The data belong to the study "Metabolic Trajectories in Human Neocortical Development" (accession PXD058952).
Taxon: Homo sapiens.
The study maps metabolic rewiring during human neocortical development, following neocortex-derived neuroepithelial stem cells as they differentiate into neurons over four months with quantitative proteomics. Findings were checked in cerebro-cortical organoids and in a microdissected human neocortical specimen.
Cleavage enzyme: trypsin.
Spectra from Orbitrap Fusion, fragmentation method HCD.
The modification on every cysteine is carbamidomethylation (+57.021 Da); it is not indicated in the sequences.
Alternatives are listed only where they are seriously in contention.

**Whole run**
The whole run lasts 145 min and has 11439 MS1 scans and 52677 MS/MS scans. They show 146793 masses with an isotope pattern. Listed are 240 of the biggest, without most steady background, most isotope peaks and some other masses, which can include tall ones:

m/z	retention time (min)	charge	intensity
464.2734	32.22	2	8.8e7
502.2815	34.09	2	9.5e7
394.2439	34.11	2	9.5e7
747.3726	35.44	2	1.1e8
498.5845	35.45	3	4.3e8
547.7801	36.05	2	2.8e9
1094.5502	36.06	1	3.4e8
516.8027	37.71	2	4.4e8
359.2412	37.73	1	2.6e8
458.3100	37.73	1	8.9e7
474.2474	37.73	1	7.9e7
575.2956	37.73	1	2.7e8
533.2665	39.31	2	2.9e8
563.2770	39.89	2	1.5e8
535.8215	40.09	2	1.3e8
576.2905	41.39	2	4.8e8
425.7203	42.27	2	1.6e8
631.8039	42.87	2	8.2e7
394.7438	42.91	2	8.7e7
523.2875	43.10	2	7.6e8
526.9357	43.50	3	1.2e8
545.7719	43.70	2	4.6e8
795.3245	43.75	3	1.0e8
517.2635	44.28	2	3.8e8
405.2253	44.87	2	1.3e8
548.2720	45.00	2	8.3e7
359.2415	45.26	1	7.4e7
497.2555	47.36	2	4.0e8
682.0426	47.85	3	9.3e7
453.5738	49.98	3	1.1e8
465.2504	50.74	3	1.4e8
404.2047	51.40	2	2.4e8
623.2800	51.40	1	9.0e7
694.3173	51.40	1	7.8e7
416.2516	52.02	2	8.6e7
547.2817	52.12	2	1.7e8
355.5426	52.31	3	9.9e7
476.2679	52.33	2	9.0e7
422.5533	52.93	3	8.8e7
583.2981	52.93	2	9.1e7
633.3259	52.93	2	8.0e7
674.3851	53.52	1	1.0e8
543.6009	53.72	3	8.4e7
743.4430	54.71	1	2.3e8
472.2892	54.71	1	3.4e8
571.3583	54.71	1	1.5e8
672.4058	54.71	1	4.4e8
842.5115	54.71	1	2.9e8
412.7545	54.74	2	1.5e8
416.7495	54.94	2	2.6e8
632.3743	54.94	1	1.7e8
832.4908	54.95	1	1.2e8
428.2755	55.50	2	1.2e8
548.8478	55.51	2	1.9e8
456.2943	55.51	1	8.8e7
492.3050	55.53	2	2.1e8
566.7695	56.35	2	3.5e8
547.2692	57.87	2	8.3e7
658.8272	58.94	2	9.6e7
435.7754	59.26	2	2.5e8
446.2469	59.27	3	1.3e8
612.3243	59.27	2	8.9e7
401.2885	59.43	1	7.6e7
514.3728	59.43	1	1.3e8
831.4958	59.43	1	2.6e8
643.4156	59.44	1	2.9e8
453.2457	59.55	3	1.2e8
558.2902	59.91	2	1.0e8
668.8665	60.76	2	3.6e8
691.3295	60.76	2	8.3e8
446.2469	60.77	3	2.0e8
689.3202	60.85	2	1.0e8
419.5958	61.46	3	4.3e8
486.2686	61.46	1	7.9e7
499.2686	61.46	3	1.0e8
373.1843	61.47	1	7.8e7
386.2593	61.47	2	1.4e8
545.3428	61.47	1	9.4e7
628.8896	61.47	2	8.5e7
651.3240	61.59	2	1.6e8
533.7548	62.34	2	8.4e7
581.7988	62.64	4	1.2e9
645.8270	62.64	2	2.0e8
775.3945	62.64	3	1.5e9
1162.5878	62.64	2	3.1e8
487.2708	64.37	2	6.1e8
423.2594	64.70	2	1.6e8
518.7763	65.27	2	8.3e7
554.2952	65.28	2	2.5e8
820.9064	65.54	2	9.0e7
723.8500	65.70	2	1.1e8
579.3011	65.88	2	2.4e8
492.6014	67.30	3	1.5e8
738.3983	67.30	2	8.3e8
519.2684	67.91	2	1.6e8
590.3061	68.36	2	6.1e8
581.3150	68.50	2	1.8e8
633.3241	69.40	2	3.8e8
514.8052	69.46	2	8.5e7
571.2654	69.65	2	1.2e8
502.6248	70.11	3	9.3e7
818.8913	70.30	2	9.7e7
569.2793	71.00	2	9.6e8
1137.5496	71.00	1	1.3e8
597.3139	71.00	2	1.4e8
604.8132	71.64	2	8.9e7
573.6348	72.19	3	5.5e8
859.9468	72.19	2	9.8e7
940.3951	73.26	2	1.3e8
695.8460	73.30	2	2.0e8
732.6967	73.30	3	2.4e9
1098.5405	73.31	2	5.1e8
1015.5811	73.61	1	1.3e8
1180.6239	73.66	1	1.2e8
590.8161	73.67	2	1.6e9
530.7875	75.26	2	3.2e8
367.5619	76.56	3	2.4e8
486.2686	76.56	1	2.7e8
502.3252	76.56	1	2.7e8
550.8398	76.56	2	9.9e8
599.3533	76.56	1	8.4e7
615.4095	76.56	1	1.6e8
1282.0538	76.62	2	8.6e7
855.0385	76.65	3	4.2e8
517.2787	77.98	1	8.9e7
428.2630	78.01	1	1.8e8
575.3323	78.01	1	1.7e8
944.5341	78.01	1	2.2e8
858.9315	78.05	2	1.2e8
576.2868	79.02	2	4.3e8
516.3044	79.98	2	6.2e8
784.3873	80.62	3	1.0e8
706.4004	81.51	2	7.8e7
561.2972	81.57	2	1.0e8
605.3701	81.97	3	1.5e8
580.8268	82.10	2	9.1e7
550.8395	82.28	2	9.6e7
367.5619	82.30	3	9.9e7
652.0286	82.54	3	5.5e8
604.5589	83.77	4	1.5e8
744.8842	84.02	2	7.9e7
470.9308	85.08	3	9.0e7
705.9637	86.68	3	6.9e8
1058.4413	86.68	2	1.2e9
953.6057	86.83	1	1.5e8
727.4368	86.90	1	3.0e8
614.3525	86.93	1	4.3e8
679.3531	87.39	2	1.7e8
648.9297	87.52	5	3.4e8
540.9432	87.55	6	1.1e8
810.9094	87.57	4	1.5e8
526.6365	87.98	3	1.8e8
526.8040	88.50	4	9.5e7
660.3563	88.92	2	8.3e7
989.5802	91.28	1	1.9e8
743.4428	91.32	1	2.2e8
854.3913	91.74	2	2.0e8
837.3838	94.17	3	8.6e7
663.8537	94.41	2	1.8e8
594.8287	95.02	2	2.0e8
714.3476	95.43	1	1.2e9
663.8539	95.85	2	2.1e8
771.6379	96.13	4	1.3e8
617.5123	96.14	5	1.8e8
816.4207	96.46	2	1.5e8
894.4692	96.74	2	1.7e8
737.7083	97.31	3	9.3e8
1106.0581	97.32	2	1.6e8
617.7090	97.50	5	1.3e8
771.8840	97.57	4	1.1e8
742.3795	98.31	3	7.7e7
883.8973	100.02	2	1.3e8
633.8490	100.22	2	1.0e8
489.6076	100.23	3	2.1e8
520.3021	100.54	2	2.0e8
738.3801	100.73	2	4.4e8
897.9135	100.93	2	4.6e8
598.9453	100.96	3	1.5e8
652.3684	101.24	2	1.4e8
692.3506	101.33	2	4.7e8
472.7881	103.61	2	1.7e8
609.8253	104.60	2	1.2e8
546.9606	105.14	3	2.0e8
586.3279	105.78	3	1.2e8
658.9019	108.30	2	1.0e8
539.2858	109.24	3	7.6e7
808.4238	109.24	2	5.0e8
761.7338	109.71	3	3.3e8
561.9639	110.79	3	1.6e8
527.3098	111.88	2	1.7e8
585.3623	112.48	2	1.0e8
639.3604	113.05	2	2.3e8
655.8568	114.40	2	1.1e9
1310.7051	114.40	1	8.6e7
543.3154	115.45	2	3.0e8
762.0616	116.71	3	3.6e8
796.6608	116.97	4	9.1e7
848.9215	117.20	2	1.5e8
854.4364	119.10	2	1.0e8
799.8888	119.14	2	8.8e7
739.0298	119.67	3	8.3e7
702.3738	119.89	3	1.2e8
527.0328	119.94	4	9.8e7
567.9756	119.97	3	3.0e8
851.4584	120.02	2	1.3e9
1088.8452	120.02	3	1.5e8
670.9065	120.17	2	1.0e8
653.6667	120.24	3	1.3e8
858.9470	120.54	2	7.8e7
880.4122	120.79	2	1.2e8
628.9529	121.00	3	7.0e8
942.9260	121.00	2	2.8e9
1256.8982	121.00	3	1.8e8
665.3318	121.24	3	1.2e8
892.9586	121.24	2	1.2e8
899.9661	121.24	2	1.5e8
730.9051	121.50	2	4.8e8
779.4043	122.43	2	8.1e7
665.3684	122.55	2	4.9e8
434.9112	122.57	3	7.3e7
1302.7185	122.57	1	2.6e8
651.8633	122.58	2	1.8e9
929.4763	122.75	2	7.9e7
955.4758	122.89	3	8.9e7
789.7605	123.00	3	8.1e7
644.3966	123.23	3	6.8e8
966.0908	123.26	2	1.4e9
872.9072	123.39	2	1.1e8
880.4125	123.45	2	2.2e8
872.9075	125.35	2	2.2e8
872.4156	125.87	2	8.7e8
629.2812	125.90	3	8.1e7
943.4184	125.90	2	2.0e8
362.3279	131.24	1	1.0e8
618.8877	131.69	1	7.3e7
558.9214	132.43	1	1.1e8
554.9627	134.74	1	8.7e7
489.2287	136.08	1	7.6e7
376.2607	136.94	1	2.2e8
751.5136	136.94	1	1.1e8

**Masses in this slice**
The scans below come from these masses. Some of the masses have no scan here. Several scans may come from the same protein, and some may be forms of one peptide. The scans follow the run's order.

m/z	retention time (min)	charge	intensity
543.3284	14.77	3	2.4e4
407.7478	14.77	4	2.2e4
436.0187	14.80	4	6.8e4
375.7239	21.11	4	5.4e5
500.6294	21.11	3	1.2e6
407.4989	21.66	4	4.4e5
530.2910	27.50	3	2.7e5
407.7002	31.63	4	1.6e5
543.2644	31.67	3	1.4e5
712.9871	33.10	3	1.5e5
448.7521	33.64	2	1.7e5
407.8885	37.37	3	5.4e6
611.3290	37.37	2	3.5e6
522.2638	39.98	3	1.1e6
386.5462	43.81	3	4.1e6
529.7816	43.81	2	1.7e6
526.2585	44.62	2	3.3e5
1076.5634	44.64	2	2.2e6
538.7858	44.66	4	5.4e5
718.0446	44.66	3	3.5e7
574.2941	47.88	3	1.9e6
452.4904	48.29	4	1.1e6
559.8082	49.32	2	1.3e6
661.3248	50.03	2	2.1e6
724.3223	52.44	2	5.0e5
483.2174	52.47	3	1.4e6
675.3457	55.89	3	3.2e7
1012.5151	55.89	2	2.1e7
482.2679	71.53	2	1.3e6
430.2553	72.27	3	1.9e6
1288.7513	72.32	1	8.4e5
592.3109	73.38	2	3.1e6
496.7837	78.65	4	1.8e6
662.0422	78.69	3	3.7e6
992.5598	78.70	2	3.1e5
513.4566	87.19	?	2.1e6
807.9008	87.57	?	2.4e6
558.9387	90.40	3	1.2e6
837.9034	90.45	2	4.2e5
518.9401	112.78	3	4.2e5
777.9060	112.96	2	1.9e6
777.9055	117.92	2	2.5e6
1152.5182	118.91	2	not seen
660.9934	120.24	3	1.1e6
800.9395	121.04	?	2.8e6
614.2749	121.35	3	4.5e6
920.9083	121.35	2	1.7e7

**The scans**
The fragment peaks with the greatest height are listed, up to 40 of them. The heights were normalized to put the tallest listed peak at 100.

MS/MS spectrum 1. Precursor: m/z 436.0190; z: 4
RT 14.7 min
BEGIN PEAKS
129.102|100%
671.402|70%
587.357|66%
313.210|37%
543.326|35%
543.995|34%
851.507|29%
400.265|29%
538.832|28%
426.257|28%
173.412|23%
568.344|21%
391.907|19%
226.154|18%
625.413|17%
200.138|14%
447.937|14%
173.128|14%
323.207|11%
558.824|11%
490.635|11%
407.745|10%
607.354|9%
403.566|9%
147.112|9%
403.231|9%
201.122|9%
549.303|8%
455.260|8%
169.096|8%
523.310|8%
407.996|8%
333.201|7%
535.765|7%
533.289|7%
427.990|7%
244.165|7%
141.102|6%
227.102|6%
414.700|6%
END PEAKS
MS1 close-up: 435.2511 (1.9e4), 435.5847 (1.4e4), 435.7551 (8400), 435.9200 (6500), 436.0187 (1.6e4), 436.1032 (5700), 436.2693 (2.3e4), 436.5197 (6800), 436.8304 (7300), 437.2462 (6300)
Peak identities:
ion	m/z
y1 +K	147.11
y3 +PR	400.27
y5 +PK	625.41
y5++	313.21
y7 +PE	851.51
y7++	426.26
y9++ +PK	538.83
y10++ +P	587.36
y10+++	391.91
y13+++ +KPA	490.64
y15+++ +SA	543.33
y15++++	407.75
b2 +LS	201.12
b6	568.34
b7++ +P	333.20
b11++	558.82
b12++ +P	607.35
b13++ +K	671.40
b13+++	447.94
y1-H2O	129.10
a2	173.13
a3	244.17
int. PA-CO	141.10
int. PA	169.10
int. AK	200.14
int. KP	226.15
int. PE	227.10
int. PPK	323.21
int. PPKPE	549.30
y15++++ isotope	408.00
Hits:
#1 LSAKPAPPKPEPKPRK - 98%

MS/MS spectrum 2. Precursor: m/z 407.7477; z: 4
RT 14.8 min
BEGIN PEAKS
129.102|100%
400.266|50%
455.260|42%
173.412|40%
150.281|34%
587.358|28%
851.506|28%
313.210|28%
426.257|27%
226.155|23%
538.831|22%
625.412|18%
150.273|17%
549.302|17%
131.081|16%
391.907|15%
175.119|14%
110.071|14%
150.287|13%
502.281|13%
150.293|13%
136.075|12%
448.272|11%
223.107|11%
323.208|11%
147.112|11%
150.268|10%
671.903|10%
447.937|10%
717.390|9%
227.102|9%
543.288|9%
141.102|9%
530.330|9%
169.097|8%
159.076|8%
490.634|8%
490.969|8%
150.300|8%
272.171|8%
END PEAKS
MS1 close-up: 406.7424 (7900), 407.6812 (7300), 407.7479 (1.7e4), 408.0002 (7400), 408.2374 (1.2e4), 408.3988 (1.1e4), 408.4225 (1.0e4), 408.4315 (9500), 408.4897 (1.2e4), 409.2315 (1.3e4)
Relative to scan 1, the neutral mass is about 113.09 Da lighter. The two peak together, so the shorter may have broken off the longer in the ion source. The peaks in common include that scan's y5, y5++, y7, y7++, y9++, y10++, y10+++ and y13+++. Moved by the same mass, divided by the ion's charge: scan 1's b6 to 455.26 (b5 here), b11++ to 502.28 (b10++ here).
Peak identities:
ion	m/z
y1 +K	147.11
y3 +PR	400.27
y5 +PK	625.41
y5++	313.21
y7 +PE	851.51
y7++	426.26
y9++ +PK	538.83
y10++ +P	587.36
y10+++	391.91
y12+++ +PA	447.94
y13+++ +K	490.63
b2 +SA	159.08
b5 +KPA	455.26
b10++	502.28
y1-H2O	129.10
a2	131.08
int. PA-CO	141.10
int. PA	169.10
int. KP	226.16
int. PE	227.10
int. PPK	323.21
int. PPKPE	549.30
y12+++ isotope	448.27
y13+++ isotope	490.97
Hits:
#1 SAKPAPPKPEPKPRK - 99%

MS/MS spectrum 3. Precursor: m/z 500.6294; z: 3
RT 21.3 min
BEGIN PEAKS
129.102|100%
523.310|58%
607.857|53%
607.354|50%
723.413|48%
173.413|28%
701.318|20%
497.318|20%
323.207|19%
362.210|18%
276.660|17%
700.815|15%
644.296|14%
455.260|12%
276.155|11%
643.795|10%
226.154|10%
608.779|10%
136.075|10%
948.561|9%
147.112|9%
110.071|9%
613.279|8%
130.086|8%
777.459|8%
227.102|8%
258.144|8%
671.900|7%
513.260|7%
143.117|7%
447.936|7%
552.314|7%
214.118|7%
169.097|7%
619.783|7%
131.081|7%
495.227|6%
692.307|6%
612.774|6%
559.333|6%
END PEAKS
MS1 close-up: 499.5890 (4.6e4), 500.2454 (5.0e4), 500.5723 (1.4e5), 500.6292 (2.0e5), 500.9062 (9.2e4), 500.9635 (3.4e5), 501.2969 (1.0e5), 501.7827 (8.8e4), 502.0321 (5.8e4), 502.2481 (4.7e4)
Relative to scan 2, this peptide measures about 128.10 Da lighter. Recurring here: that scan's b5. Shifted by that mass, divided by the ion's charge: scan 2's y5 to 497.32 (y4 here), y7 to 723.41 (y6 here), y7++ to 362.21 (y6++ here), y10++ to 523.31 (y9++ here), y13+++ to 447.94 (y12+++ here).
Peak identities:
ion	m/z
y4	497.32
y6 +PE	723.41
y6++	362.21
y8 +PK	948.56
y9++ +P	523.31
y11++ +PA	607.35
y12+++ +K	447.94
b5	455.26
b6 +P	552.31
b6++	276.66
b8 +PK	777.46
a2	131.08
int. PPK	323.21
y11++ isotope	607.86
Hits:
#1 SAKPAPPKPEPKPR - 90%

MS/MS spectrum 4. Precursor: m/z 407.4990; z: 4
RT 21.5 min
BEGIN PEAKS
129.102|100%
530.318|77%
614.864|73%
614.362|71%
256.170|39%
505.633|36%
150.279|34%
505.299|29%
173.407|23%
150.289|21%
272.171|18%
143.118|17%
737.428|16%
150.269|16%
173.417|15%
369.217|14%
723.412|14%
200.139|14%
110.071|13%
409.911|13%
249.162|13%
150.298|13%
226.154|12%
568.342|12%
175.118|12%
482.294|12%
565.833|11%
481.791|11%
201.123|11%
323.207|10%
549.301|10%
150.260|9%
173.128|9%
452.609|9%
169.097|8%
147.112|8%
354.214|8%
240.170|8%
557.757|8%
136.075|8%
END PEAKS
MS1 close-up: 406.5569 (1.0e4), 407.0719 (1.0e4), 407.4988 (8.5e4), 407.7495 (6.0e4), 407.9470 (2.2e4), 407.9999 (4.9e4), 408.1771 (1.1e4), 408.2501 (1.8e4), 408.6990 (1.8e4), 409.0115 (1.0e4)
Compared with scan 1, this peptide measures about 114.08 Da lighter. Shared peaks include that scan's b2 and b6. Moved by the same mass, divided by the ion's charge: that scan's y5++ to 256.17 (y4++ here), y7 to 737.43 (y6 here), y7++ to 369.22 (y6++ here), y9++ to 481.79 (y8++ here), y10++ to 530.32 (y9++ here).
Peak identities:
ion	m/z
y1 +R	175.12
y2 +P	272.17
y4++ +PK(me)	256.17
y6 +PE	737.43
y6++	369.22
y8++ +PK	481.79
y9++ +P	530.32
y10++ +A	565.83
y11++ +P	614.36
y11+++	409.91
y14+++ +SAK	505.30
b2 +LS	201.12
b6	568.34
b13+++	452.61
a2	173.13
int. PA	169.10
int. AK	200.14
int. KP	226.15
int. PK(me)	240.17
int. PPK	323.21
int. PPKPE	549.30
y8++ isotope	482.29
y14+++ isotope	505.63
y11++ isotope	614.86
Hits:
#1 LSAKPAPPKPEPK(me)PR - 80%
#2 LSAKPAPPKPE(me)PKPR - 5%
These differ only in where the modification sits.

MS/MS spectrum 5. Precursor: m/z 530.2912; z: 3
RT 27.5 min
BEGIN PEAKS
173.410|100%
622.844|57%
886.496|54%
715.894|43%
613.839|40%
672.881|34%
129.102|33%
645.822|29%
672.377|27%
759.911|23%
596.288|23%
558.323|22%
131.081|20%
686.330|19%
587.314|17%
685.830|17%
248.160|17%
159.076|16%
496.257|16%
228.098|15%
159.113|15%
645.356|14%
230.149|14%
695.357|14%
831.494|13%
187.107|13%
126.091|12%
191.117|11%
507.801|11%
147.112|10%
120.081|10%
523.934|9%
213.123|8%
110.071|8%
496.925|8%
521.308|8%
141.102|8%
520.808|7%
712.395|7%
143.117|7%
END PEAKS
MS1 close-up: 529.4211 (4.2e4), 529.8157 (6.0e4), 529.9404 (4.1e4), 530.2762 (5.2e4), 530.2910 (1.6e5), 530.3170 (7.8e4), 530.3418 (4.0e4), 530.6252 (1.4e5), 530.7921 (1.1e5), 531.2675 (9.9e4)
Peak identities:
ion	m/z
y1 +K	147.11
y2 +T	248.16
y9	886.50
y10++ +K	507.80
y11++ +T	558.32
y12++ +E	622.84
y13++ +V	672.38
y14++ +S	715.89
b2 +AS	159.08
y1-H2O	129.10
y2-H2O	230.15
y12-H2O++	613.84
b3-H2O	228.10
b7-NH3	686.33
a2	131.08
int. SV-CO	159.11
int. SV	187.11
y13++ isotope	672.88
Hits:
#1 ASSVETKPGASK(fo)VATK - 60%
#2 ASSVETKPGAS(fo)KVATK - 20%
These differ only in where the modification sits.

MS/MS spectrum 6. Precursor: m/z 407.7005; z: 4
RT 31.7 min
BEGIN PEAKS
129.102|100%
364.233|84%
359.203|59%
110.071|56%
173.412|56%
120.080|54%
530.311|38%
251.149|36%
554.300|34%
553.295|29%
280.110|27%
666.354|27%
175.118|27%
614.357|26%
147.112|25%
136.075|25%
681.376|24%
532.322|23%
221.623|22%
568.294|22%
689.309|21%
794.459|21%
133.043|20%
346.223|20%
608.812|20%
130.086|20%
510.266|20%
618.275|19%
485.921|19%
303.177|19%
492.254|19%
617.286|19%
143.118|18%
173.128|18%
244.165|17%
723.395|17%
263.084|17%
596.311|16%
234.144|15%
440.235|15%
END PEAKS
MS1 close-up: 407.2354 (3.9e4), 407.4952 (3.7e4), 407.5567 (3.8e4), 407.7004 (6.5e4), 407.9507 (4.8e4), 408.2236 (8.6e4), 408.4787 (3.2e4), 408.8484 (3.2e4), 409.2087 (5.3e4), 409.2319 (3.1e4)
Peak identities:
ion	m/z
y1 +R	175.12
y2 +Q	303.18
y3 +H	440.24
y4 +Q	568.29
y5 +I	681.38
y6 +L	794.46
y9++ +SSH	553.30
y10-NH3++	608.81
a1	133.04
a2	280.11
int. HLI	364.23
Imm-H	110.07
Imm-F	120.08
Hits:
#1 CFSQSSHLIQHQR - 99%

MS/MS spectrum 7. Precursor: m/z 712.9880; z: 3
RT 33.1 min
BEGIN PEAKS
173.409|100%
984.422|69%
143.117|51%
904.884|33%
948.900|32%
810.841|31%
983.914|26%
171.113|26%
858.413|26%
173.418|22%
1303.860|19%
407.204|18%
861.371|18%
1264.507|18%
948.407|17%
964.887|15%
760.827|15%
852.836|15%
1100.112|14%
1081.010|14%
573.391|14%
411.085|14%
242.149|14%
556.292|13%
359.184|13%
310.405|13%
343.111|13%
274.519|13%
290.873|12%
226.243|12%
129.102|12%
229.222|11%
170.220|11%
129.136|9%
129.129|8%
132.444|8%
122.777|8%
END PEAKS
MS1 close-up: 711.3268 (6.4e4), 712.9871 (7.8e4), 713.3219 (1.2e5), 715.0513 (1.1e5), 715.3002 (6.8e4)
Peak identities:
ion	m/z
y7	858.41
y14++	810.84
y15++ +T	861.37
y16++ +S	904.88
y17++ +S	948.41
y18++ +A	983.91
b2 +AV	171.11
b3 +A	242.15
a2	143.12
Hits:
#1 AVASSTTSNEDESPGQTYHR - 90%

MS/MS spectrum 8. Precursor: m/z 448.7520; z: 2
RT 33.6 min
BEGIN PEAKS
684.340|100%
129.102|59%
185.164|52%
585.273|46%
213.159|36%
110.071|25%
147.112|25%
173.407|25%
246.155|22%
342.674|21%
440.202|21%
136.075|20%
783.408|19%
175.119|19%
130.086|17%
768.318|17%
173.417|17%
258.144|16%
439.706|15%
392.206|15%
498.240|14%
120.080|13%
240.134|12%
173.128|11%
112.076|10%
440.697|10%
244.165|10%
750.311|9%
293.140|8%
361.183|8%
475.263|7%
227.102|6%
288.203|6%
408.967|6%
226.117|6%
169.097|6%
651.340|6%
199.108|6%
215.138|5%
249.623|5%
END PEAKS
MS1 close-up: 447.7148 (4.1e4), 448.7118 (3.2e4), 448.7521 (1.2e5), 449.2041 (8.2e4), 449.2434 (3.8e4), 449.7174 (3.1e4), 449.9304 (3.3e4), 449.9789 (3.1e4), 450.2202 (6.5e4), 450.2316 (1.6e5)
Peak identities:
ion	m/z
y1 +R	175.12
y2 +A	246.16
y3 +D	361.18
y4 +H	498.24
y4++	249.62
y5 +S	585.27
y5++	293.14
y6 +V	684.34
y6++	342.67
y7 +V	783.41
y7++	392.21
b2 +IV	213.16
b6	651.34
a2	185.16
Imm-H	110.07
Hits:
#1 IVVSHDAR - 99%

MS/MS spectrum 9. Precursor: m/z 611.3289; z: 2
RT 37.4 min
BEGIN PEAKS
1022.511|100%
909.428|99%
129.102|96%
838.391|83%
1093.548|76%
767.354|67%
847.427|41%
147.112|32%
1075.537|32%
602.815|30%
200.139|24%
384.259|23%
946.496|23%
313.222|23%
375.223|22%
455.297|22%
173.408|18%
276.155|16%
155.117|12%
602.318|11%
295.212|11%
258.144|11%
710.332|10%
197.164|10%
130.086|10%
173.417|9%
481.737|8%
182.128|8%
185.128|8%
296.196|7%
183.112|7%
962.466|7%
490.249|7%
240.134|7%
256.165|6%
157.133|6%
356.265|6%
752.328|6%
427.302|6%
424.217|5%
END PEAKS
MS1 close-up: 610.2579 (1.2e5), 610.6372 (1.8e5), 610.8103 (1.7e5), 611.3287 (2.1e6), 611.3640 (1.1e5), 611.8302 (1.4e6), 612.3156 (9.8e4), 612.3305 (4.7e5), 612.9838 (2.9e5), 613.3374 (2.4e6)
Peak identities:
ion	m/z
y1 +K	147.11
y2 +E	276.16
y3 +V	375.22
y4 +D	490.25
y6 +GY	710.33
y7 +G	767.35
y8 +A	838.39
y9 +A	909.43
y10 +L	1022.51
y11 +A	1093.55
b2 +KA	200.14
b3 +L	313.22
b4 +A	384.26
b5 +A	455.30
b9	847.43
b9++	424.22
b10 +V	946.50
b11 +E	1075.54
y1-H2O	129.10
y1-NH3	130.09
y2-H2O	258.14
b2-H2O	182.13
b2-NH3	183.11
b3-H2O	295.21
b3-NH3	296.20
a4	356.27
a5	427.30
p-H2O++	602.32
p-NH3++	602.82
int. AL-CO	157.13
int. AL	185.13
int. ALA	256.17
Hits:
#1 KALAAGGYDVEK - 99%

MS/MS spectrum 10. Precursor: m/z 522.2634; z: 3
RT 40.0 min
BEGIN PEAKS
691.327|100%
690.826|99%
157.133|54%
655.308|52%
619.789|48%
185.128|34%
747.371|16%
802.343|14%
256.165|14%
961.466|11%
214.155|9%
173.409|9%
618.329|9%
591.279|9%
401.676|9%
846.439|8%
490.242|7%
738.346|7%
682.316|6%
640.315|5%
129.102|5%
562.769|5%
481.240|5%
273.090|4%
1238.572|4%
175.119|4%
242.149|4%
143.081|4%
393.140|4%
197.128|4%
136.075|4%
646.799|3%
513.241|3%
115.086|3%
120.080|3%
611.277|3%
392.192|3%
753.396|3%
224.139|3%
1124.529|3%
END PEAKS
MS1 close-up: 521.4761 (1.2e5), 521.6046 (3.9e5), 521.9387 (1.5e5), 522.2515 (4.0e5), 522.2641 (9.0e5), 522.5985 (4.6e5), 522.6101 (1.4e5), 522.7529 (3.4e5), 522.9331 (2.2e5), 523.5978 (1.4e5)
Peak identities:
ion	m/z
y1 +R	175.12
y5	618.33
y6 +E	747.37
y7 +V	846.44
y8 +D	961.47
y8++	481.24
y9 +Y	1124.53
y9++	562.77
y10++ +G	591.28
y11 +G	1238.57
y11++	619.79
y12++ +A	655.31
y13++ +A	690.83
b2 +AL	185.13
b3 +A	256.17
y11-NH3++	611.28
y12-NH3++	646.80
y13-NH3++	682.32
a2	157.13
int. AA-CO	115.09
int. AA	143.08
int. GGYD	393.14
Imm-Y	136.08
y13++ isotope	691.33
Hits:
#1 ALAAGGYDVEKNNSR - 99%

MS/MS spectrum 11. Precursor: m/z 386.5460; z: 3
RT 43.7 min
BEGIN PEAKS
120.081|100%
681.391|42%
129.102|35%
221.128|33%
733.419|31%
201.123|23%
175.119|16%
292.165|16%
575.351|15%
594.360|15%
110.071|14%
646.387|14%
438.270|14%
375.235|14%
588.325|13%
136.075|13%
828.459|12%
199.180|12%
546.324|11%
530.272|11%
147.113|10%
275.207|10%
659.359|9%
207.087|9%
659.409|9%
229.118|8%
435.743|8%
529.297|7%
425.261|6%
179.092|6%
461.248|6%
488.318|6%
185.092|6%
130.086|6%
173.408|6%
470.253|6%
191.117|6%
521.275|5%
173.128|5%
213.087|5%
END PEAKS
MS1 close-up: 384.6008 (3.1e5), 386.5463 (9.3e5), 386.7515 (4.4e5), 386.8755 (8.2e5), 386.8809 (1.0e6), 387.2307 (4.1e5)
Peak identities:
ion	m/z
y1 +K	147.11
y2 +K	275.21
y3 +Y	438.27
y5 +GV	594.36
y6 +S	681.39
y7 +F	828.46
b2 +VE	229.12
y1-H2O	129.10
y1-NH3	130.09
a2	201.12
int. YK	292.17
Imm-F	120.08
Imm-Y	136.08
Hits:
#1 VETFSGVYKK - 99%

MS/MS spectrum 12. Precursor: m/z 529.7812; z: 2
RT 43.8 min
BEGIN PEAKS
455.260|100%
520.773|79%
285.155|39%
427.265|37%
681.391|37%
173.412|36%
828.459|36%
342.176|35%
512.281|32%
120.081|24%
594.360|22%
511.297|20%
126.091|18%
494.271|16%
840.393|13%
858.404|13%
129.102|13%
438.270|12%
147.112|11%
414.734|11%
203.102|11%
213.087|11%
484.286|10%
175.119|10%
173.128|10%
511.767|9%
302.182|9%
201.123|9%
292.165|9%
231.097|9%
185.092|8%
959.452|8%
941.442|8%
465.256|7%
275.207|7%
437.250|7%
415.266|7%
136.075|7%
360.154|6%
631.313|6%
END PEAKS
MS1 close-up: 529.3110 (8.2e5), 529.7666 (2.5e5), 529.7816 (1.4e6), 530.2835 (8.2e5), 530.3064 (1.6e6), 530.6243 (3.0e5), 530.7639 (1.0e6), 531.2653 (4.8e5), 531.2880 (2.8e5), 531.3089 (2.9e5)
Against scan 11, this peptide measures about 99.07 Da lighter. The two peak together, so the shorter may have broken off the longer in the ion source. The peaks in common include scan 11's y1, y2, y3, y5, y6 and y7.
Peak identities:
ion	m/z
y1 +K	147.11
y2 +K	275.21
y3 +Y	438.27
y5 +GV	594.36
y6 +S	681.39
y7 +F	828.46
y7++	414.73
y8++ +T	465.26
b2 +ET	231.10
y1-H2O	129.10
b2-H2O	213.09
b3-H2O	360.15
a2	203.10
p-H2O++	520.77
Imm-F	120.08
Imm-Y	136.08
Hits:
#1 ETFSGVYKK - 99%

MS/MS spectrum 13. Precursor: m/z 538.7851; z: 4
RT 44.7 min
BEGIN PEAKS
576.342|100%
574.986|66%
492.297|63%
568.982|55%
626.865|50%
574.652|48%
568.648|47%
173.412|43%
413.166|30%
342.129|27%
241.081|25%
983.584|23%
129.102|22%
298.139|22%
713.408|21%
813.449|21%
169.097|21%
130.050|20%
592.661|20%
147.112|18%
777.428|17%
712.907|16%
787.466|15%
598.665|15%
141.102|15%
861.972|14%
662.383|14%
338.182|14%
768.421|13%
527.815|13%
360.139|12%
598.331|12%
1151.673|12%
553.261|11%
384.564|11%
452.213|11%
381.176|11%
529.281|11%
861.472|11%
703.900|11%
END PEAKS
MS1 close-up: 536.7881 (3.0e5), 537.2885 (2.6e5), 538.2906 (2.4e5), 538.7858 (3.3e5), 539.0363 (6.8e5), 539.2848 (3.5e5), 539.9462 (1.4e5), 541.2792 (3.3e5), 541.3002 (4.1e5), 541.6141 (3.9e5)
Peak identities:
ion	m/z
y1 +K	147.11
y7	787.47
y9 +PV	983.58
y9++	492.30
y10++ +A	527.82
y11 +P	1151.67
y11++	576.34
y11+++	384.56
y12++ +T	626.87
y13++ +A	662.38
y14++ +T	712.91
y15++ +E	777.43
y17++ +PA	861.47
y17+++	574.65
y18+++ +A	598.33
b1 +(ac)-S	130.05
b3 +ET	360.14
y1-H2O	129.10
y14-H2O++	703.90
y15-H2O++	768.42
b2-H2O	241.08
b3-H2O	342.13
b4-H2O	413.17
int. AP-CO	141.10
int. AP	169.10
int. PAE	298.14
y17+++ isotope	574.99
y18+++ isotope	598.67
y14++ isotope	713.41
y17++ isotope	861.97
Hits:
#1 (ac)-SETAPAETATPAPVEKSPAKK - 99%

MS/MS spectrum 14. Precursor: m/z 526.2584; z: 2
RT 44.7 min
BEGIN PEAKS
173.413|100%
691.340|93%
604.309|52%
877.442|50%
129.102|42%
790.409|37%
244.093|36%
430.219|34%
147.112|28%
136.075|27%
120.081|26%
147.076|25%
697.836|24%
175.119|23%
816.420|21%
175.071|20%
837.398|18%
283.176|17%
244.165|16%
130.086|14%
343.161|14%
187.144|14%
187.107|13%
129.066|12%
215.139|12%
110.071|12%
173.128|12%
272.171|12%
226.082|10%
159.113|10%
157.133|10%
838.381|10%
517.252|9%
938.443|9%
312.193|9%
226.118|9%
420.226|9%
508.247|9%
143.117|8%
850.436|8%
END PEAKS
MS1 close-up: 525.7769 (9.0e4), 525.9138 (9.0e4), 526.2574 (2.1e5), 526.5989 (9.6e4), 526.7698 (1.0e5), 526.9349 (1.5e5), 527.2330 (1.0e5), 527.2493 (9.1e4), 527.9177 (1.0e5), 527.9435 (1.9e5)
Peak identities:
ion	m/z
y1 +K	147.11
y3 +SW	420.23
y5 +PS	604.31
y6 +S	691.34
y7 +V	790.41
y8 +S	877.44
b2 +SS	175.07
y1-H2O	129.10
y1-NH3	130.09
y8-H2O++	430.22
b3-H2O	244.09
b4-H2O	343.16
a2	147.08
p-H2O++	517.25
int. SV-CO	159.11
int. SV	187.11
Hits:
#1 SSSVSPSSWK - 99%

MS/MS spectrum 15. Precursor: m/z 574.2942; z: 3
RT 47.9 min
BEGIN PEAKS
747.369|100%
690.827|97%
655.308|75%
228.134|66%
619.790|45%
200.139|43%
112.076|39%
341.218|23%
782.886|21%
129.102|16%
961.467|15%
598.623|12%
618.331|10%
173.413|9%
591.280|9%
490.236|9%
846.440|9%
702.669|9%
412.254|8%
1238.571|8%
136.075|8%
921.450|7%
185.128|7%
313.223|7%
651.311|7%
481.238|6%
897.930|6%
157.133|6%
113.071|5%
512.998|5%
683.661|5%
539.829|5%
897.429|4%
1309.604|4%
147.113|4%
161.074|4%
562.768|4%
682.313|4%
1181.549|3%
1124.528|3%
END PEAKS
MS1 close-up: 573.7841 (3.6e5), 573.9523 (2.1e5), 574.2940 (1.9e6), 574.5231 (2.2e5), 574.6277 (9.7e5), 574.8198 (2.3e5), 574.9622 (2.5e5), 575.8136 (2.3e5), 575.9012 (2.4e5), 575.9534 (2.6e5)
Compared with scan 10, this peptide measures about 156.09 Da heavier. Shared peaks include that scan's y8++, y9, y9++, y10++, y11, y11++, y12++ and y13++. Moved by the same mass: scan 10's b2 to 341.22 (b3 here), b3 to 412.25 (b4 here).
Peak identities:
ion	m/z
y4	490.24
y5 +K	618.33
y6 +E	747.37
y7 +V	846.44
y8 +D	961.47
y8++	481.24
y9 +Y	1124.53
y9++	562.77
y10 +G	1181.55
y10++	591.28
y11 +G	1238.57
y11++	619.79
y12 +A	1309.60
y12++	655.31
y13++ +A	690.83
y15++ +AL	782.89
b2 +K(fo)A	228.13
b3 +L	341.22
b4 +A	412.25
y13-NH3++	682.31
a1	129.10
a2	200.14
a3	313.22
int. AL-CO	157.13
int. AL	185.13
Imm-Y	136.08
Hits:
#1 K(fo)ALAAGGYDVEKNNSR - 90%

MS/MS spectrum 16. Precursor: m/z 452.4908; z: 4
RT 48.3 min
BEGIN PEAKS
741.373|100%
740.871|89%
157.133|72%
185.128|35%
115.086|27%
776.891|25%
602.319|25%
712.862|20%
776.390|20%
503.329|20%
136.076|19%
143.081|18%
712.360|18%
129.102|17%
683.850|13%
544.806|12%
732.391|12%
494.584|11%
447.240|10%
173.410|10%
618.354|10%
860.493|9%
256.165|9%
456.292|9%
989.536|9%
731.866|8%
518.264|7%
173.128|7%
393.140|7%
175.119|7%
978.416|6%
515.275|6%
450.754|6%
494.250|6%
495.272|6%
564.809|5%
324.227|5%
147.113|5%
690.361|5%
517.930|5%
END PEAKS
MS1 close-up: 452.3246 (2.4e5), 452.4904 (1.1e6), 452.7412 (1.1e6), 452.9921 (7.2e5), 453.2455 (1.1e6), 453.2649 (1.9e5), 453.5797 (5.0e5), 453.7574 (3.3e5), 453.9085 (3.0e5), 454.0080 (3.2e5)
Relative to scan 10, the neutral mass is about 242.17 Da heavier. Recurring here: scan 10's b2 and b3. Moved by the same mass, divided by the ion's charge: that scan's y5 to 860.49 (y7 here), y6 to 989.54 (y8 here), y8++ to 602.32 (y10++ here), y9++ to 683.85 (y11++ here), y10++ to 712.36 (y12++ here).
Peak identities:
ion	m/z
y1 +K	147.11
y4 +SRI	503.33
y5 +N(deam)	618.35
y6 +N	732.39
y7 +K	860.49
y8 +E	989.54
y8++	495.27
y9++ +V	544.81
y10++ +D	602.32
y11++ +Y	683.85
y12++ +G	712.36
y13++ +G	740.87
y13+++	494.25
y14++ +A	776.39
y14+++	517.93
b2 +AL	185.13
b3 +A	256.17
y1-H2O	129.10
y13-H2O++	731.87
a2	157.13
int. AA-CO	115.09
int. AA	143.08
int. GGYD	393.14
Imm-Y	136.08
y14+++ isotope	518.26
y12++ isotope	712.86
y13++ isotope	741.37
y14++ isotope	776.89
Hits:
#1 ALAAGGYDVEKNN(deam)SRIK - 95%

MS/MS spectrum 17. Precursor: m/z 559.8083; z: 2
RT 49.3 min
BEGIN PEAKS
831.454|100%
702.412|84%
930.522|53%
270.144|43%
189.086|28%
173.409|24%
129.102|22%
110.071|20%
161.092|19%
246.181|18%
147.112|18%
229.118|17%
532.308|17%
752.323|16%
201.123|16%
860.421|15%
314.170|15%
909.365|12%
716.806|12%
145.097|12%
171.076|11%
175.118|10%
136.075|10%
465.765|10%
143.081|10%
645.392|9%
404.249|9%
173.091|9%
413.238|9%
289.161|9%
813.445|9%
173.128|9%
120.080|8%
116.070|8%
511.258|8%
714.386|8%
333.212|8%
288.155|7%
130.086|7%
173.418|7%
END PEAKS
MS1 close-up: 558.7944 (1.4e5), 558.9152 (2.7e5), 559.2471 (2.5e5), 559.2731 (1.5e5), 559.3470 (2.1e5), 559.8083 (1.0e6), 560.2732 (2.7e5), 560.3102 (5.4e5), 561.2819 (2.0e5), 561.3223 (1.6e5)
Peak identities:
ion	m/z
y1 +K	147.11
y2 +V	246.18
y3 +S	333.21
y4 +A	404.25
y5 +Q	532.31
y6 +I	645.39
y7 +G	702.41
y8 +E	831.45
y9 +V	930.52
y9++	465.77
b2 +ST	189.09
b3 +V	288.16
y1-H2O	129.10
y1-NH3	130.09
y8-H2O	813.45
b2-H2O	171.08
b3-H2O	270.14
a2	161.09
int. TV-CO	173.13
int. TV	201.12
int. VE	229.12
Hits:
#1 STVEGIQASVK - 99%

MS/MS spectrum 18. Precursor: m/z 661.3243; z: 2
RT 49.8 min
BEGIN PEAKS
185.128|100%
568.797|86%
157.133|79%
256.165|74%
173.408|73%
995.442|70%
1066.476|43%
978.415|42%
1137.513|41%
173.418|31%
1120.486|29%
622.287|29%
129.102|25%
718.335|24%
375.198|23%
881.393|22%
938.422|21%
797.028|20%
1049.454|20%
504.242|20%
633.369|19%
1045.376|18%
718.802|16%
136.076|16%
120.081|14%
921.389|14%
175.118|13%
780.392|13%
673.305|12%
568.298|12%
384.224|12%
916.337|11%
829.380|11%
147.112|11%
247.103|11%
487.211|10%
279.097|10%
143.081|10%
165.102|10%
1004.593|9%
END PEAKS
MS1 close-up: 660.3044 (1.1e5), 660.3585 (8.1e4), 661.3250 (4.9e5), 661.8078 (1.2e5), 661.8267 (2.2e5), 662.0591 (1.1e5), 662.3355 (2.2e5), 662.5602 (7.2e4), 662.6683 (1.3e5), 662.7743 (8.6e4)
Against scan 10, this peptide measures about 243.13 Da lighter. The peaks in common include that scan's b2 and b3. Shifted by that mass: scan 10's y5 to 375.20 (y3 here), y6 to 504.24 (y4 here), y8 to 718.34 (y6 here), y9 to 881.39 (y7 here), y11 to 995.44 (y9 here).
Peak identities:
ion	m/z
y2 +NN	247.10
y3 +K	375.20
y4 +E	504.24
y6 +DV	718.34
y7 +Y	881.39
y8 +G	938.42
y9 +G	995.44
y10 +A	1066.48
y11 +A	1137.51
b2 +AL	185.13
b3 +A	256.17
b5 +AG	384.22
y4-NH3	487.21
y8-NH3	921.39
y9-NH3	978.42
y10-NH3	1049.45
y11-NH3	1120.49
a2	157.13
int. AA	143.08
int. YD	279.10
Imm-Y	136.08
Hits:
#1 ALAAGGYDVEKNN - 99%

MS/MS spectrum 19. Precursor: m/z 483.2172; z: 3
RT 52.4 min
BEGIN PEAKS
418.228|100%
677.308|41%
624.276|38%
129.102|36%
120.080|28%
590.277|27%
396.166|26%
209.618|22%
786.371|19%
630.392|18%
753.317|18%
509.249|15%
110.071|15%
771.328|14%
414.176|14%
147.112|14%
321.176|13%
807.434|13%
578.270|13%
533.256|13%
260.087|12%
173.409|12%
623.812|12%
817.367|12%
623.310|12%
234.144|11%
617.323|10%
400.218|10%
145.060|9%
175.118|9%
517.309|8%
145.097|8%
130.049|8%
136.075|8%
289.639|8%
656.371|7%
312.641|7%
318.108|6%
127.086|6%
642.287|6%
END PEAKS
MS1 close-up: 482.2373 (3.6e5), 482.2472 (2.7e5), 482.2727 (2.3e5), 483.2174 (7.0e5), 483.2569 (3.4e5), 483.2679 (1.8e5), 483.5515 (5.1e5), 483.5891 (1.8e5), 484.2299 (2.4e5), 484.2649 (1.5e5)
Peak identities:
ion	m/z
y1 +K	147.11
y2 +S	234.14
y3 +S	321.18
y4 +P	418.23
y4++	209.62
y5 +D	533.26
y6 +G	590.28
y7 +S	677.31
b3 +EFH	414.18
b5 +LN(deam)	642.29
b6 +E	771.33
y1-H2O	129.10
y4-H2O	400.22
b3-H2O	396.17
b4-H2O	509.25
b5-H2O	624.28
b5-H2O++	312.64
b6-H2O	753.32
int. SG	145.06
int. SGD	260.09
Imm-H	110.07
Imm-F	120.08
Hits:
#1 EFHLN(deam)ESGDPSSK - 99%

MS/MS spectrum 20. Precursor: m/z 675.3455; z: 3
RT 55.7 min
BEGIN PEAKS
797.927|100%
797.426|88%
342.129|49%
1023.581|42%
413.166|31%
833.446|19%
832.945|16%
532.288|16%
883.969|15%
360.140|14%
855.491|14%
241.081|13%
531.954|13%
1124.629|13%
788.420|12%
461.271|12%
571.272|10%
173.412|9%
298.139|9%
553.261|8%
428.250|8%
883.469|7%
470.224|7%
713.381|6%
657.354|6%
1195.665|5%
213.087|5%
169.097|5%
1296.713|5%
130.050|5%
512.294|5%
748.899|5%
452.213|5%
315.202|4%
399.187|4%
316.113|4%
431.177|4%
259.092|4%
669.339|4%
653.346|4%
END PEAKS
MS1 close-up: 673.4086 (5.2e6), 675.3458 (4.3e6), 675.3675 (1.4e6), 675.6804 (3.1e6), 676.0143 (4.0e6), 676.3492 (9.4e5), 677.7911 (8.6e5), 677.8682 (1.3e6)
Against scan 13, this peptide measures about 128.10 Da lighter. Shared peaks include that scan's b1 and b3. Shifted by that mass, divided by the ion's charge: scan 13's y9 to 855.49 (y8 here), y9++ to 428.25 (y8++ here), y11 to 1023.58 (y10 here), y11++ to 512.29 (y10++ here), y15++ to 713.38 (y14++ here).
Peak identities:
ion	m/z
y3 +PAK	315.20
y8	855.49
y8++	428.25
y10 +PA	1023.58
y10++	512.29
y11 +T	1124.63
y12 +A	1195.67
y13 +T	1296.71
y14++ +E	713.38
y15++ +A	748.90
y16++ +P	797.43
y17++ +A	832.95
y18++ +T	883.47
b1 +(ac)-S	130.05
b2 +E	259.09
b3 +T	360.14
b4 +A	431.18
y16-H2O++	788.42
b2-H2O	241.08
b3-H2O	342.13
b4-H2O	413.17
p-H2O+++	669.34
int. AP	169.10
int. PAE	298.14
int. ETAP	399.19
int. PAETA	470.22
int. PAETAT	571.27
y16++ isotope	797.93
y17++ isotope	833.45
Hits:
#1 (ac)-SETAPAETATPAPVEKSPAK - 99%

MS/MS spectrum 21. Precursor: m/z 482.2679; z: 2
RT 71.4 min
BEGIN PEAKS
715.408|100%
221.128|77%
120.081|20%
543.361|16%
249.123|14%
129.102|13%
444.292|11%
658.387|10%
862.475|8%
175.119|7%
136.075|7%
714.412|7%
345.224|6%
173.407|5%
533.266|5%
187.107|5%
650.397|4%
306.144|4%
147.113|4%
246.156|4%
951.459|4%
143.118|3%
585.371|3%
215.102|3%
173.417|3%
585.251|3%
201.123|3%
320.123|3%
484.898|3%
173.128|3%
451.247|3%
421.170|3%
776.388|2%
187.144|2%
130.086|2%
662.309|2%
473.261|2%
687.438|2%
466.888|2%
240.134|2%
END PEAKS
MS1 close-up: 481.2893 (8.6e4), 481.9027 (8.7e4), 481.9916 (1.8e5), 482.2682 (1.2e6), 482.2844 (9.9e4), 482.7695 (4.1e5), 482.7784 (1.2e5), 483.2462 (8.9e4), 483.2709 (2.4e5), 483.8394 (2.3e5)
Peak identities:
ion	m/z
y1 +R	175.12
y3 +AV	345.22
y4 +V	444.29
y5 +V	543.36
y6 +D	658.39
y7 +G	715.41
y8 +F	862.48
b2 +TF	249.12
b3 +G	306.14
b4 +D	421.17
a2	221.13
p-H2O++	473.26
int. DV-CO	187.11
int. DV	215.10
int. FGD	320.12
Imm-F	120.08
Hits:
#1 TFGDVVAVR - 99%

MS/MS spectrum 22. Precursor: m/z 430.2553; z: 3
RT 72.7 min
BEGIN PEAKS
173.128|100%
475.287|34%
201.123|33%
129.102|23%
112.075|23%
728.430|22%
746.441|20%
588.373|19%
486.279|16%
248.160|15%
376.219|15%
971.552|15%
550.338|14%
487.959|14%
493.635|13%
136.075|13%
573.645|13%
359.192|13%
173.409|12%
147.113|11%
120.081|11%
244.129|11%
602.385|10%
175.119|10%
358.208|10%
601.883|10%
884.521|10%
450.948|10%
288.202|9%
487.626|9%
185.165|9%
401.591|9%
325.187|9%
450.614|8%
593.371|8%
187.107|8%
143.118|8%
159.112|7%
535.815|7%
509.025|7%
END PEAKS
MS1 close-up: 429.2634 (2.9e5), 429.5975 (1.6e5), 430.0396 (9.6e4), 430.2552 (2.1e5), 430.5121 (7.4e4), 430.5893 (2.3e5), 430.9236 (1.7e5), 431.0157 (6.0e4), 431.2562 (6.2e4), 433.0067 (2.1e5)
Peak identities:
ion	m/z
y1 +K	147.11
y2 +T	248.16
y3 +Q	376.22
y4 +V	475.29
y5 +L	588.37
y7 +GT	746.44
b2 +SL	201.12
y1-H2O	129.10
y3-H2O	358.21
y3-NH3	359.19
y7-H2O	728.43
y8-H2O	884.52
y9-H2O	971.55
y9-H2O++	486.28
y10-H2O++	535.82
a2	173.13
int. VS-CO	159.11
int. VS	187.11
int. SK(fo)	244.13
Hits:
#1 SLVSK(fo)GTLVQTK - 85%

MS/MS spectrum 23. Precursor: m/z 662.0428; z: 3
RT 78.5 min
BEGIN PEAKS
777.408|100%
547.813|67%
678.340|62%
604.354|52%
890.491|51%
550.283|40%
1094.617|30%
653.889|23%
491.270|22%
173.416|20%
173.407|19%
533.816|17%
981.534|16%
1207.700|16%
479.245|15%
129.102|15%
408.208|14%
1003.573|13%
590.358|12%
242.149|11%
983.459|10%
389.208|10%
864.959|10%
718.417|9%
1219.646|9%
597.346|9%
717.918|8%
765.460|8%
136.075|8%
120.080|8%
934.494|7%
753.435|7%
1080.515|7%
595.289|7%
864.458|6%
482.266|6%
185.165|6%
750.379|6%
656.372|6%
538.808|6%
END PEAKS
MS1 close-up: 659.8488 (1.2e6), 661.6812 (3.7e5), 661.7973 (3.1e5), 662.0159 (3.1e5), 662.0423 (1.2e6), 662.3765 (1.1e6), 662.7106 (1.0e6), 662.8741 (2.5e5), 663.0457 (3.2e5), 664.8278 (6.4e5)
Peak identities:
ion	m/z
y4	408.21
y5 +A	479.25
y6 +A	550.28
y7 +Q	678.34
y8 +V	777.41
y8++	389.21
y9 +I	890.49
y10 +L	1003.57
y12 +SE	1219.65
y18++	864.46
b2++ +KK	129.10
b8	765.46
b10 +SE	981.53
b10++	491.27
b11 +L	1094.62
b11++	547.81
b12 +I	1207.70
b12++	604.35
b13++ +V	653.89
b14++ +Q	717.92
b15++ +A	753.44
b10-H2O++	482.27
b11-H2O++	538.81
b14++ isotope	718.42
y18++ isotope	864.96
Hits:
#1 KKPAGPSVSELIVQAASSSK - 90%

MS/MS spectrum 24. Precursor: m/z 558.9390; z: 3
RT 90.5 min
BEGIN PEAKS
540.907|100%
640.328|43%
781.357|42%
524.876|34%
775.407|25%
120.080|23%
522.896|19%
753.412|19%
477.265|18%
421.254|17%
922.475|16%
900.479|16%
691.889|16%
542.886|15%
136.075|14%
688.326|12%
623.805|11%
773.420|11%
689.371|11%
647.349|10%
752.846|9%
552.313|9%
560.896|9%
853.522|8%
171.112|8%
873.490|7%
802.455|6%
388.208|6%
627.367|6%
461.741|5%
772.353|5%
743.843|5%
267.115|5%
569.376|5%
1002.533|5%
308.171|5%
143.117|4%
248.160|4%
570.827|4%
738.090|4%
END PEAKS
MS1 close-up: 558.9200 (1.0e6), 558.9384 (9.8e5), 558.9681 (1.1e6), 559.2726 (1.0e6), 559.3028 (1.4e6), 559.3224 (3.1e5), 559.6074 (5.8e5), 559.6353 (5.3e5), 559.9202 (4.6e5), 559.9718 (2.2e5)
Peak identities:
ion	m/z
y4	552.31
y5 +H	689.37
y6 +L	802.46
y7 +A	873.49
y8 +E	1002.53
y10++ +DE	623.81
y11++ +E	688.33
y12++ +E	752.85
y13++ +G	781.36
b2 +LG	171.11
y12-H2O++	743.84
y13-H2O++	772.35
a2	143.12
Imm-Y	136.08
Hits:
#1 LGEEDEEALHYLTR - 99%

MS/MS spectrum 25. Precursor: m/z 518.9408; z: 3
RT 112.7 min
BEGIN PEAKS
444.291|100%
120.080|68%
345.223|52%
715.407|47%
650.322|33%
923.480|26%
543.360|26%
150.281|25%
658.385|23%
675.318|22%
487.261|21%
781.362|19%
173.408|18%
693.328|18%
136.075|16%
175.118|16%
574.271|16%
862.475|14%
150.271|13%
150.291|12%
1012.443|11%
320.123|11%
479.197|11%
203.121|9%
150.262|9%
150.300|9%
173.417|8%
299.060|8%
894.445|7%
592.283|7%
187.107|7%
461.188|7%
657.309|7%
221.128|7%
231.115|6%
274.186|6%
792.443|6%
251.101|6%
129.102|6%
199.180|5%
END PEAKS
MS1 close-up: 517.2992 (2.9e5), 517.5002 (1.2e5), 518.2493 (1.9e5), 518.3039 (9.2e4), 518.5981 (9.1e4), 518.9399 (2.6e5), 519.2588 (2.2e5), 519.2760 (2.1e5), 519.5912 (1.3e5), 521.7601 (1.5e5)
Against scan 21, the neutral mass is about 591.28 Da heavier. Recurring here: that scan's y1, y3, y4, y5, y6, y7 and y8. Moved by the same mass: that scan's b4 to 1012.44 (b9 here).
Peak identities:
ion	m/z
y1 +R	175.12
y2 +V	274.19
y3 +A	345.22
y4 +V	444.29
y5 +V	543.36
y6 +D	658.39
y7 +G	715.41
y8 +F	862.48
b2 +MV	231.12
b4 +M(ox)T	479.20
b5 +L	592.28
b6 +T	693.33
b9 +FGD	1012.44
b4-H2O	461.19
b5-H2O	574.27
b6-H2O	675.32
a2	203.12
int. FGD	320.12
Imm-F	120.08
Hits:
#1 MVM(ox)TLTFGDVVAVR - 85%
#2 M(ox)VMTLTFGDVVAVR - 15%
These differ only in where the modification sits.

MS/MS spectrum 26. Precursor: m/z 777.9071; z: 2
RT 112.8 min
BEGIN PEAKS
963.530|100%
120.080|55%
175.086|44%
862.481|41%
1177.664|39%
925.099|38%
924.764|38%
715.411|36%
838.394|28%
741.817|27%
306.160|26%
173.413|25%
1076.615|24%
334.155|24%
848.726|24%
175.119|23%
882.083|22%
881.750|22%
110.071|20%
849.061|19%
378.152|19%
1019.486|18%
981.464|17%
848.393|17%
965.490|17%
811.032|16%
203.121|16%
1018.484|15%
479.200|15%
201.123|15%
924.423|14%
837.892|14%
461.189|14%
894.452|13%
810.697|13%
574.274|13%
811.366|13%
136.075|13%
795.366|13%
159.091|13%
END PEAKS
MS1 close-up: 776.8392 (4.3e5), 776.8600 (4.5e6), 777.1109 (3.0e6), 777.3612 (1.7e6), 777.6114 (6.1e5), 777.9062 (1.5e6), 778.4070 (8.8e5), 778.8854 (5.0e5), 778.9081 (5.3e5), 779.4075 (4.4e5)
Same neutral mass as scan 25, in a different charge state and at about the same time. Recurring here: scan 25's b4, y1, y7 and y8.
Peak identities:
ion	m/z
y1 +R	175.12
y7	715.41
y8 +F	862.48
y9 +T	963.53
y10 +L	1076.62
y11 +T	1177.66
b3 +MVM(ox)	378.15
b4 +T	479.20
b4-H2O	461.19
b5-H2O	574.27
a2	203.12
Imm-F	120.08
Hits:
#1 MVM(ox)TLTFGDVVAVR - 75%
#2 M(ox)VMTLTFGDVVAVR - 15%
These differ only in where the modification sits.

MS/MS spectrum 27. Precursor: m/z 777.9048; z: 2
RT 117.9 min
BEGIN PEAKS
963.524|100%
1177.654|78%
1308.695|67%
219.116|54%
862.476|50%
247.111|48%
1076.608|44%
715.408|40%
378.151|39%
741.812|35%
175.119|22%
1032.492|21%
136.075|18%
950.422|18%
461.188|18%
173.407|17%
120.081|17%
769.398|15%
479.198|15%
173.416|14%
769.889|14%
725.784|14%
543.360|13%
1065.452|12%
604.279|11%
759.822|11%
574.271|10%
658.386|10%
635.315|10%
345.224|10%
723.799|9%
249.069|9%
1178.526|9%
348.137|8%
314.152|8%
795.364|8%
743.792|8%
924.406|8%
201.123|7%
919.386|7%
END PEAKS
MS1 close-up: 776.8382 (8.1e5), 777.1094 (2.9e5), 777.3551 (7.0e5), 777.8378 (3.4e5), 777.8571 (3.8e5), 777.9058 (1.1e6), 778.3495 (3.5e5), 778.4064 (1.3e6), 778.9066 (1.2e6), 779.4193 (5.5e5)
The same neutral mass as scan 25, in a different charge state, but 5 min later. A modification may sit on another residue here, which would move the fragments between the two sites. The peaks in common include scan 25's b4, y1, y3, y5, y6, y7 and y8.
Peak identities:
ion	m/z
y1 +R	175.12
y3 +AV	345.22
y5 +VV	543.36
y6 +D	658.39
y7 +G	715.41
y8 +F	862.48
y9 +T	963.52
y10 +L	1076.61
y11 +T	1177.65
y12 +M	1308.70
b2 +M(ox)V	247.11
b3 +M	378.15
b4 +T	479.20
b3-CH4SO	314.15
b4-H2O	461.19
b5-H2O	574.27
a2	219.12
Imm-F	120.08
Hits:
#1 M(ox)VMTLTFGDVVAVR - 99%

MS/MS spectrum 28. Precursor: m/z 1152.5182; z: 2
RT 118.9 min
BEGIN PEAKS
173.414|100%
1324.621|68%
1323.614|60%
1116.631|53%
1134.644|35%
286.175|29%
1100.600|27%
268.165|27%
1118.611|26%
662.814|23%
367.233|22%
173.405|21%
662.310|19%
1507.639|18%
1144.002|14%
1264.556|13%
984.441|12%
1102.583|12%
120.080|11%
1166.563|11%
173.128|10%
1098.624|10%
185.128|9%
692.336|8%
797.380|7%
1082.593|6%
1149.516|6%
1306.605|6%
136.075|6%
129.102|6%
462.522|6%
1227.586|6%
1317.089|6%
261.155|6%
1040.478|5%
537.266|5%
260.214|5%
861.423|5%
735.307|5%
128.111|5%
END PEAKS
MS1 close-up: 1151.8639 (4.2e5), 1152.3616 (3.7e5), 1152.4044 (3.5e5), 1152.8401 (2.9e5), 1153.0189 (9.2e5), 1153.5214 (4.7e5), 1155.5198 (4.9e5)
Peak identities:
ion	m/z
y2 +NK	261.16
y4 +FE	537.27
y6 +PY	797.38
y8 +EN	1040.48
b6	692.34
b9 +FYF	1149.52
b10 +D	1264.56
b12 +EN	1507.64
y1-H2O	129.10
b8-H2O	984.44
p-NH3++	1144.00
Imm-F	120.08
Imm-Y	136.08
Hits:
#1 SGYRIDFYFDENPYFENK - 90%

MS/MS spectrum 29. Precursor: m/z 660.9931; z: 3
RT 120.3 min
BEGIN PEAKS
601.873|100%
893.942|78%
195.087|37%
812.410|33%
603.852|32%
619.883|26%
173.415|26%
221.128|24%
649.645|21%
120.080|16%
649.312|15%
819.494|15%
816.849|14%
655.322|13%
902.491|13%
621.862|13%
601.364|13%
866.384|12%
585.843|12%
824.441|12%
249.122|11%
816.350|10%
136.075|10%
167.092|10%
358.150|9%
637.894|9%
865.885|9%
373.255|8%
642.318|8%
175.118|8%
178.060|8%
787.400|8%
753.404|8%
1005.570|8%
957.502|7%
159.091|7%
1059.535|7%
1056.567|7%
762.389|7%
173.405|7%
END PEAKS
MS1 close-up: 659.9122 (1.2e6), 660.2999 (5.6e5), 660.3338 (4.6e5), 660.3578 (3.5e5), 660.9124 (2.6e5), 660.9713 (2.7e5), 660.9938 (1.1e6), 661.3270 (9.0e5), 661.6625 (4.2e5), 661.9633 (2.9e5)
Peak identities:
ion	m/z
y1 +R	175.12
y3 +VV	373.26
y8	1005.57
b7	816.35
p-NH3+++	655.32
Hits:
#1 (ac)-SVTEEDLCHHMKVVVR - 90%

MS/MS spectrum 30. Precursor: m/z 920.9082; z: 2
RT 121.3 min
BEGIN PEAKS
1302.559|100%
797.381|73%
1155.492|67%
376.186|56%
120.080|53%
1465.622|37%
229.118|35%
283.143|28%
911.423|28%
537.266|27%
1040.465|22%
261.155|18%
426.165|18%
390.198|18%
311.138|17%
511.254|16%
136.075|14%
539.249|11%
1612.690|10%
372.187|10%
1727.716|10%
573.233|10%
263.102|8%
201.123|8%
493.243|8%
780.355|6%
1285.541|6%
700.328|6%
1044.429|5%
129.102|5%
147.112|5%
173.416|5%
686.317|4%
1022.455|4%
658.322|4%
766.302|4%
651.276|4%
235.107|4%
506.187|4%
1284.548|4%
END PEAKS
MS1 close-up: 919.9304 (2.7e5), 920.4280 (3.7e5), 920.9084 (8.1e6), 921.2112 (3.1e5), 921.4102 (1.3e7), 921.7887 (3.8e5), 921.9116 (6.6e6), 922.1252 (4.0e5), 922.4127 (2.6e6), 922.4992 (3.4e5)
Relative to scan 28, this peptide measures about 463.22 Da lighter. Recurring here: scan 28's y2, y4, y6 and y8. Shifted by that mass: scan 28's b6 to 229.12 (b2 here), b12 to 1044.43 (b8 here).
Peak identities:
ion	m/z
y1 +K	147.11
y2 +N	261.16
y3 +E	390.20
y4 +F	537.27
y5 +Y	700.33
y6 +P	797.38
y7 +N	911.42
y8 +E	1040.47
y9 +D	1155.49
y10 +F	1302.56
y11 +Y	1465.62
y12 +F	1612.69
y13 +D	1727.72
b2 +ID	229.12
b3 +F	376.19
b4 +Y	539.25
b5 +F	686.32
b8 +DEN	1044.43
y1-H2O	129.10
y3-H2O	372.19
y6-NH3	780.36
y8-H2O	1022.46
y10-H2O	1284.55
y10-NH3	1285.54
a2	201.12
a4	511.25
a5	658.32
int. DF-CO	235.11
int. DF	263.10
int. FY-CO	283.14
int. FY	311.14
int. DFY	426.17
int. FDEN	506.19
int. DFYF	573.23
int. PYFEN	651.28
Imm-F	120.08
Imm-Y	136.08
Hits:
#1 IDFYFDENPYFENK - 99%

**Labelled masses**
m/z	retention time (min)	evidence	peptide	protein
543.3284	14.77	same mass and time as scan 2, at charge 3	SAKPAPPKPEPKPRK	HMGN3
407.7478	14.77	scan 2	SAKPAPPKPEPKPRK	HMGN3
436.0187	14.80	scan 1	LSAKPAPPKPEPKPRK	HMGN3
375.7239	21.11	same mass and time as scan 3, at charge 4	SAKPAPPKPEPKPR	HMGN3
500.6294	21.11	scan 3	SAKPAPPKPEPKPR	HMGN3
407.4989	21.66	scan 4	LSAKPAPPKPEPK(me)PR (site uncertain)	HMGN3
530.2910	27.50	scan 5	ASSVETKPGASK(fo)VATK (uncertain)	H1-1, if the peptide is right
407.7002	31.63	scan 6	CFSQSSHLIQHQR	ZNF22
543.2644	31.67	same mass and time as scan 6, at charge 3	CFSQSSHLIQHQR	ZNF22
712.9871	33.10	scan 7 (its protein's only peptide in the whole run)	AVASSTTSNEDESPGQTYHR	GLI3 (rests on one peptide)
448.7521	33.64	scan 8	IVVSHDAR	ABCF1
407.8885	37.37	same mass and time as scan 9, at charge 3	KALAAGGYDVEK	H1-5
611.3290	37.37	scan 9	KALAAGGYDVEK	H1-5
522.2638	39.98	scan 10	ALAAGGYDVEKNNSR	H1-5
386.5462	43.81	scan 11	VETFSGVYKK	RPS7
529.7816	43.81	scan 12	ETFSGVYKK	RPS7
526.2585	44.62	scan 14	SSSVSPSSWK	CHAMP1
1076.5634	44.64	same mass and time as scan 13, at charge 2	(ac)-SETAPAETATPAPVEKSPAKK	H1-5
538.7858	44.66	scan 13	(ac)-SETAPAETATPAPVEKSPAKK	H1-5
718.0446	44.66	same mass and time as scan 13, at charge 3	(ac)-SETAPAETATPAPVEKSPAKK	H1-5
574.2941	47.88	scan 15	K(fo)ALAAGGYDVEKNNSR	H1-5
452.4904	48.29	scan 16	ALAAGGYDVEKNN(deam)SRIK	H1-5
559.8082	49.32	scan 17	STVEGIQASVK	VCL
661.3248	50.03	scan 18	ALAAGGYDVEKNN	H1-5
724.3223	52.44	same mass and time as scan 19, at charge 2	EFHLN(deam)ESGDPSSK	SET (or a close relative)
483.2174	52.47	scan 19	EFHLN(deam)ESGDPSSK	SET (or a close relative)
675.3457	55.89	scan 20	(ac)-SETAPAETATPAPVEKSPAK	H1-5
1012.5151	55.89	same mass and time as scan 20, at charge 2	(ac)-SETAPAETATPAPVEKSPAK	H1-5
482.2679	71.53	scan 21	TFGDVVAVR	FABP7
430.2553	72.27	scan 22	SLVSK(fo)GTLVQTK	H1-5 (or a close relative)
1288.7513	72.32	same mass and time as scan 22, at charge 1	SLVSK(fo)GTLVQTK	H1-5 (or a close relative)
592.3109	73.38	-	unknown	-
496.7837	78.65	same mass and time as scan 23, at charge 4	KKPAGPSVSELIVQAASSSK	H1-1
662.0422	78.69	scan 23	KKPAGPSVSELIVQAASSSK	H1-1
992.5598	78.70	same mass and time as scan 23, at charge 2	KKPAGPSVSELIVQAASSSK	H1-1
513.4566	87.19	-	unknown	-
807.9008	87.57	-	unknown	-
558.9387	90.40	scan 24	LGEEDEEALHYLTR	SET
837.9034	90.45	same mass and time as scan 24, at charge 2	LGEEDEEALHYLTR	SET
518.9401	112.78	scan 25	MVM(ox)TLTFGDVVAVR (site uncertain)	FABP7
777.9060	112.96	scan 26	MVM(ox)TLTFGDVVAVR (site uncertain)	FABP7
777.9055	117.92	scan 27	M(ox)VMTLTFGDVVAVR	FABP7
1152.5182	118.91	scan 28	SGYRIDFYFDENPYFENK	SET (or a close relative)
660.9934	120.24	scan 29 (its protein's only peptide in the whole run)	(ac)-SVTEEDLCHHMKVVVR	KIF18A (rests on one peptide)
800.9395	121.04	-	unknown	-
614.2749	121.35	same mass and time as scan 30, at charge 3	IDFYFDENPYFENK	SET (or a close relative)
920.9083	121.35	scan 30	IDFYFDENPYFENK	SET (or a close relative)

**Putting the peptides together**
- Scans 1, 2, 3 and 4: 4 peptides of High mobility group nucleosome-binding domain-containing protein 3 (HMGN3, Q15651). These scans cover residues 30-45 of its 99 residues.
- Scans 9, 10, 13, 15, 16, 18, 20 and 22: 8 peptides of Histone H1.5 (H1-5, P16401). These scans cover residues 2-22, 67-84 and 89-100 of its 226 residues. 1 of the peptides could also come from a close relative.
- Scans 11 and 12: 2 peptides of Small ribosomal subunit protein eS7 (RPS7, P62081). These scans cover residues 170-179 of its 194 residues.
- Scans 19, 24, 28 and 30: 4 peptides of Protein SET (SET, Q01105). These scans cover residues 109-122, 133-150 and 155-167 of its 290 residues. 3 of the peptides could also come from a close relative.
- Scans 21, 25, 26 and 27: 2 peptides of Fatty acid-binding protein, brain (FABP7, O15540). These scans cover residues 114-127 of its 132 residues.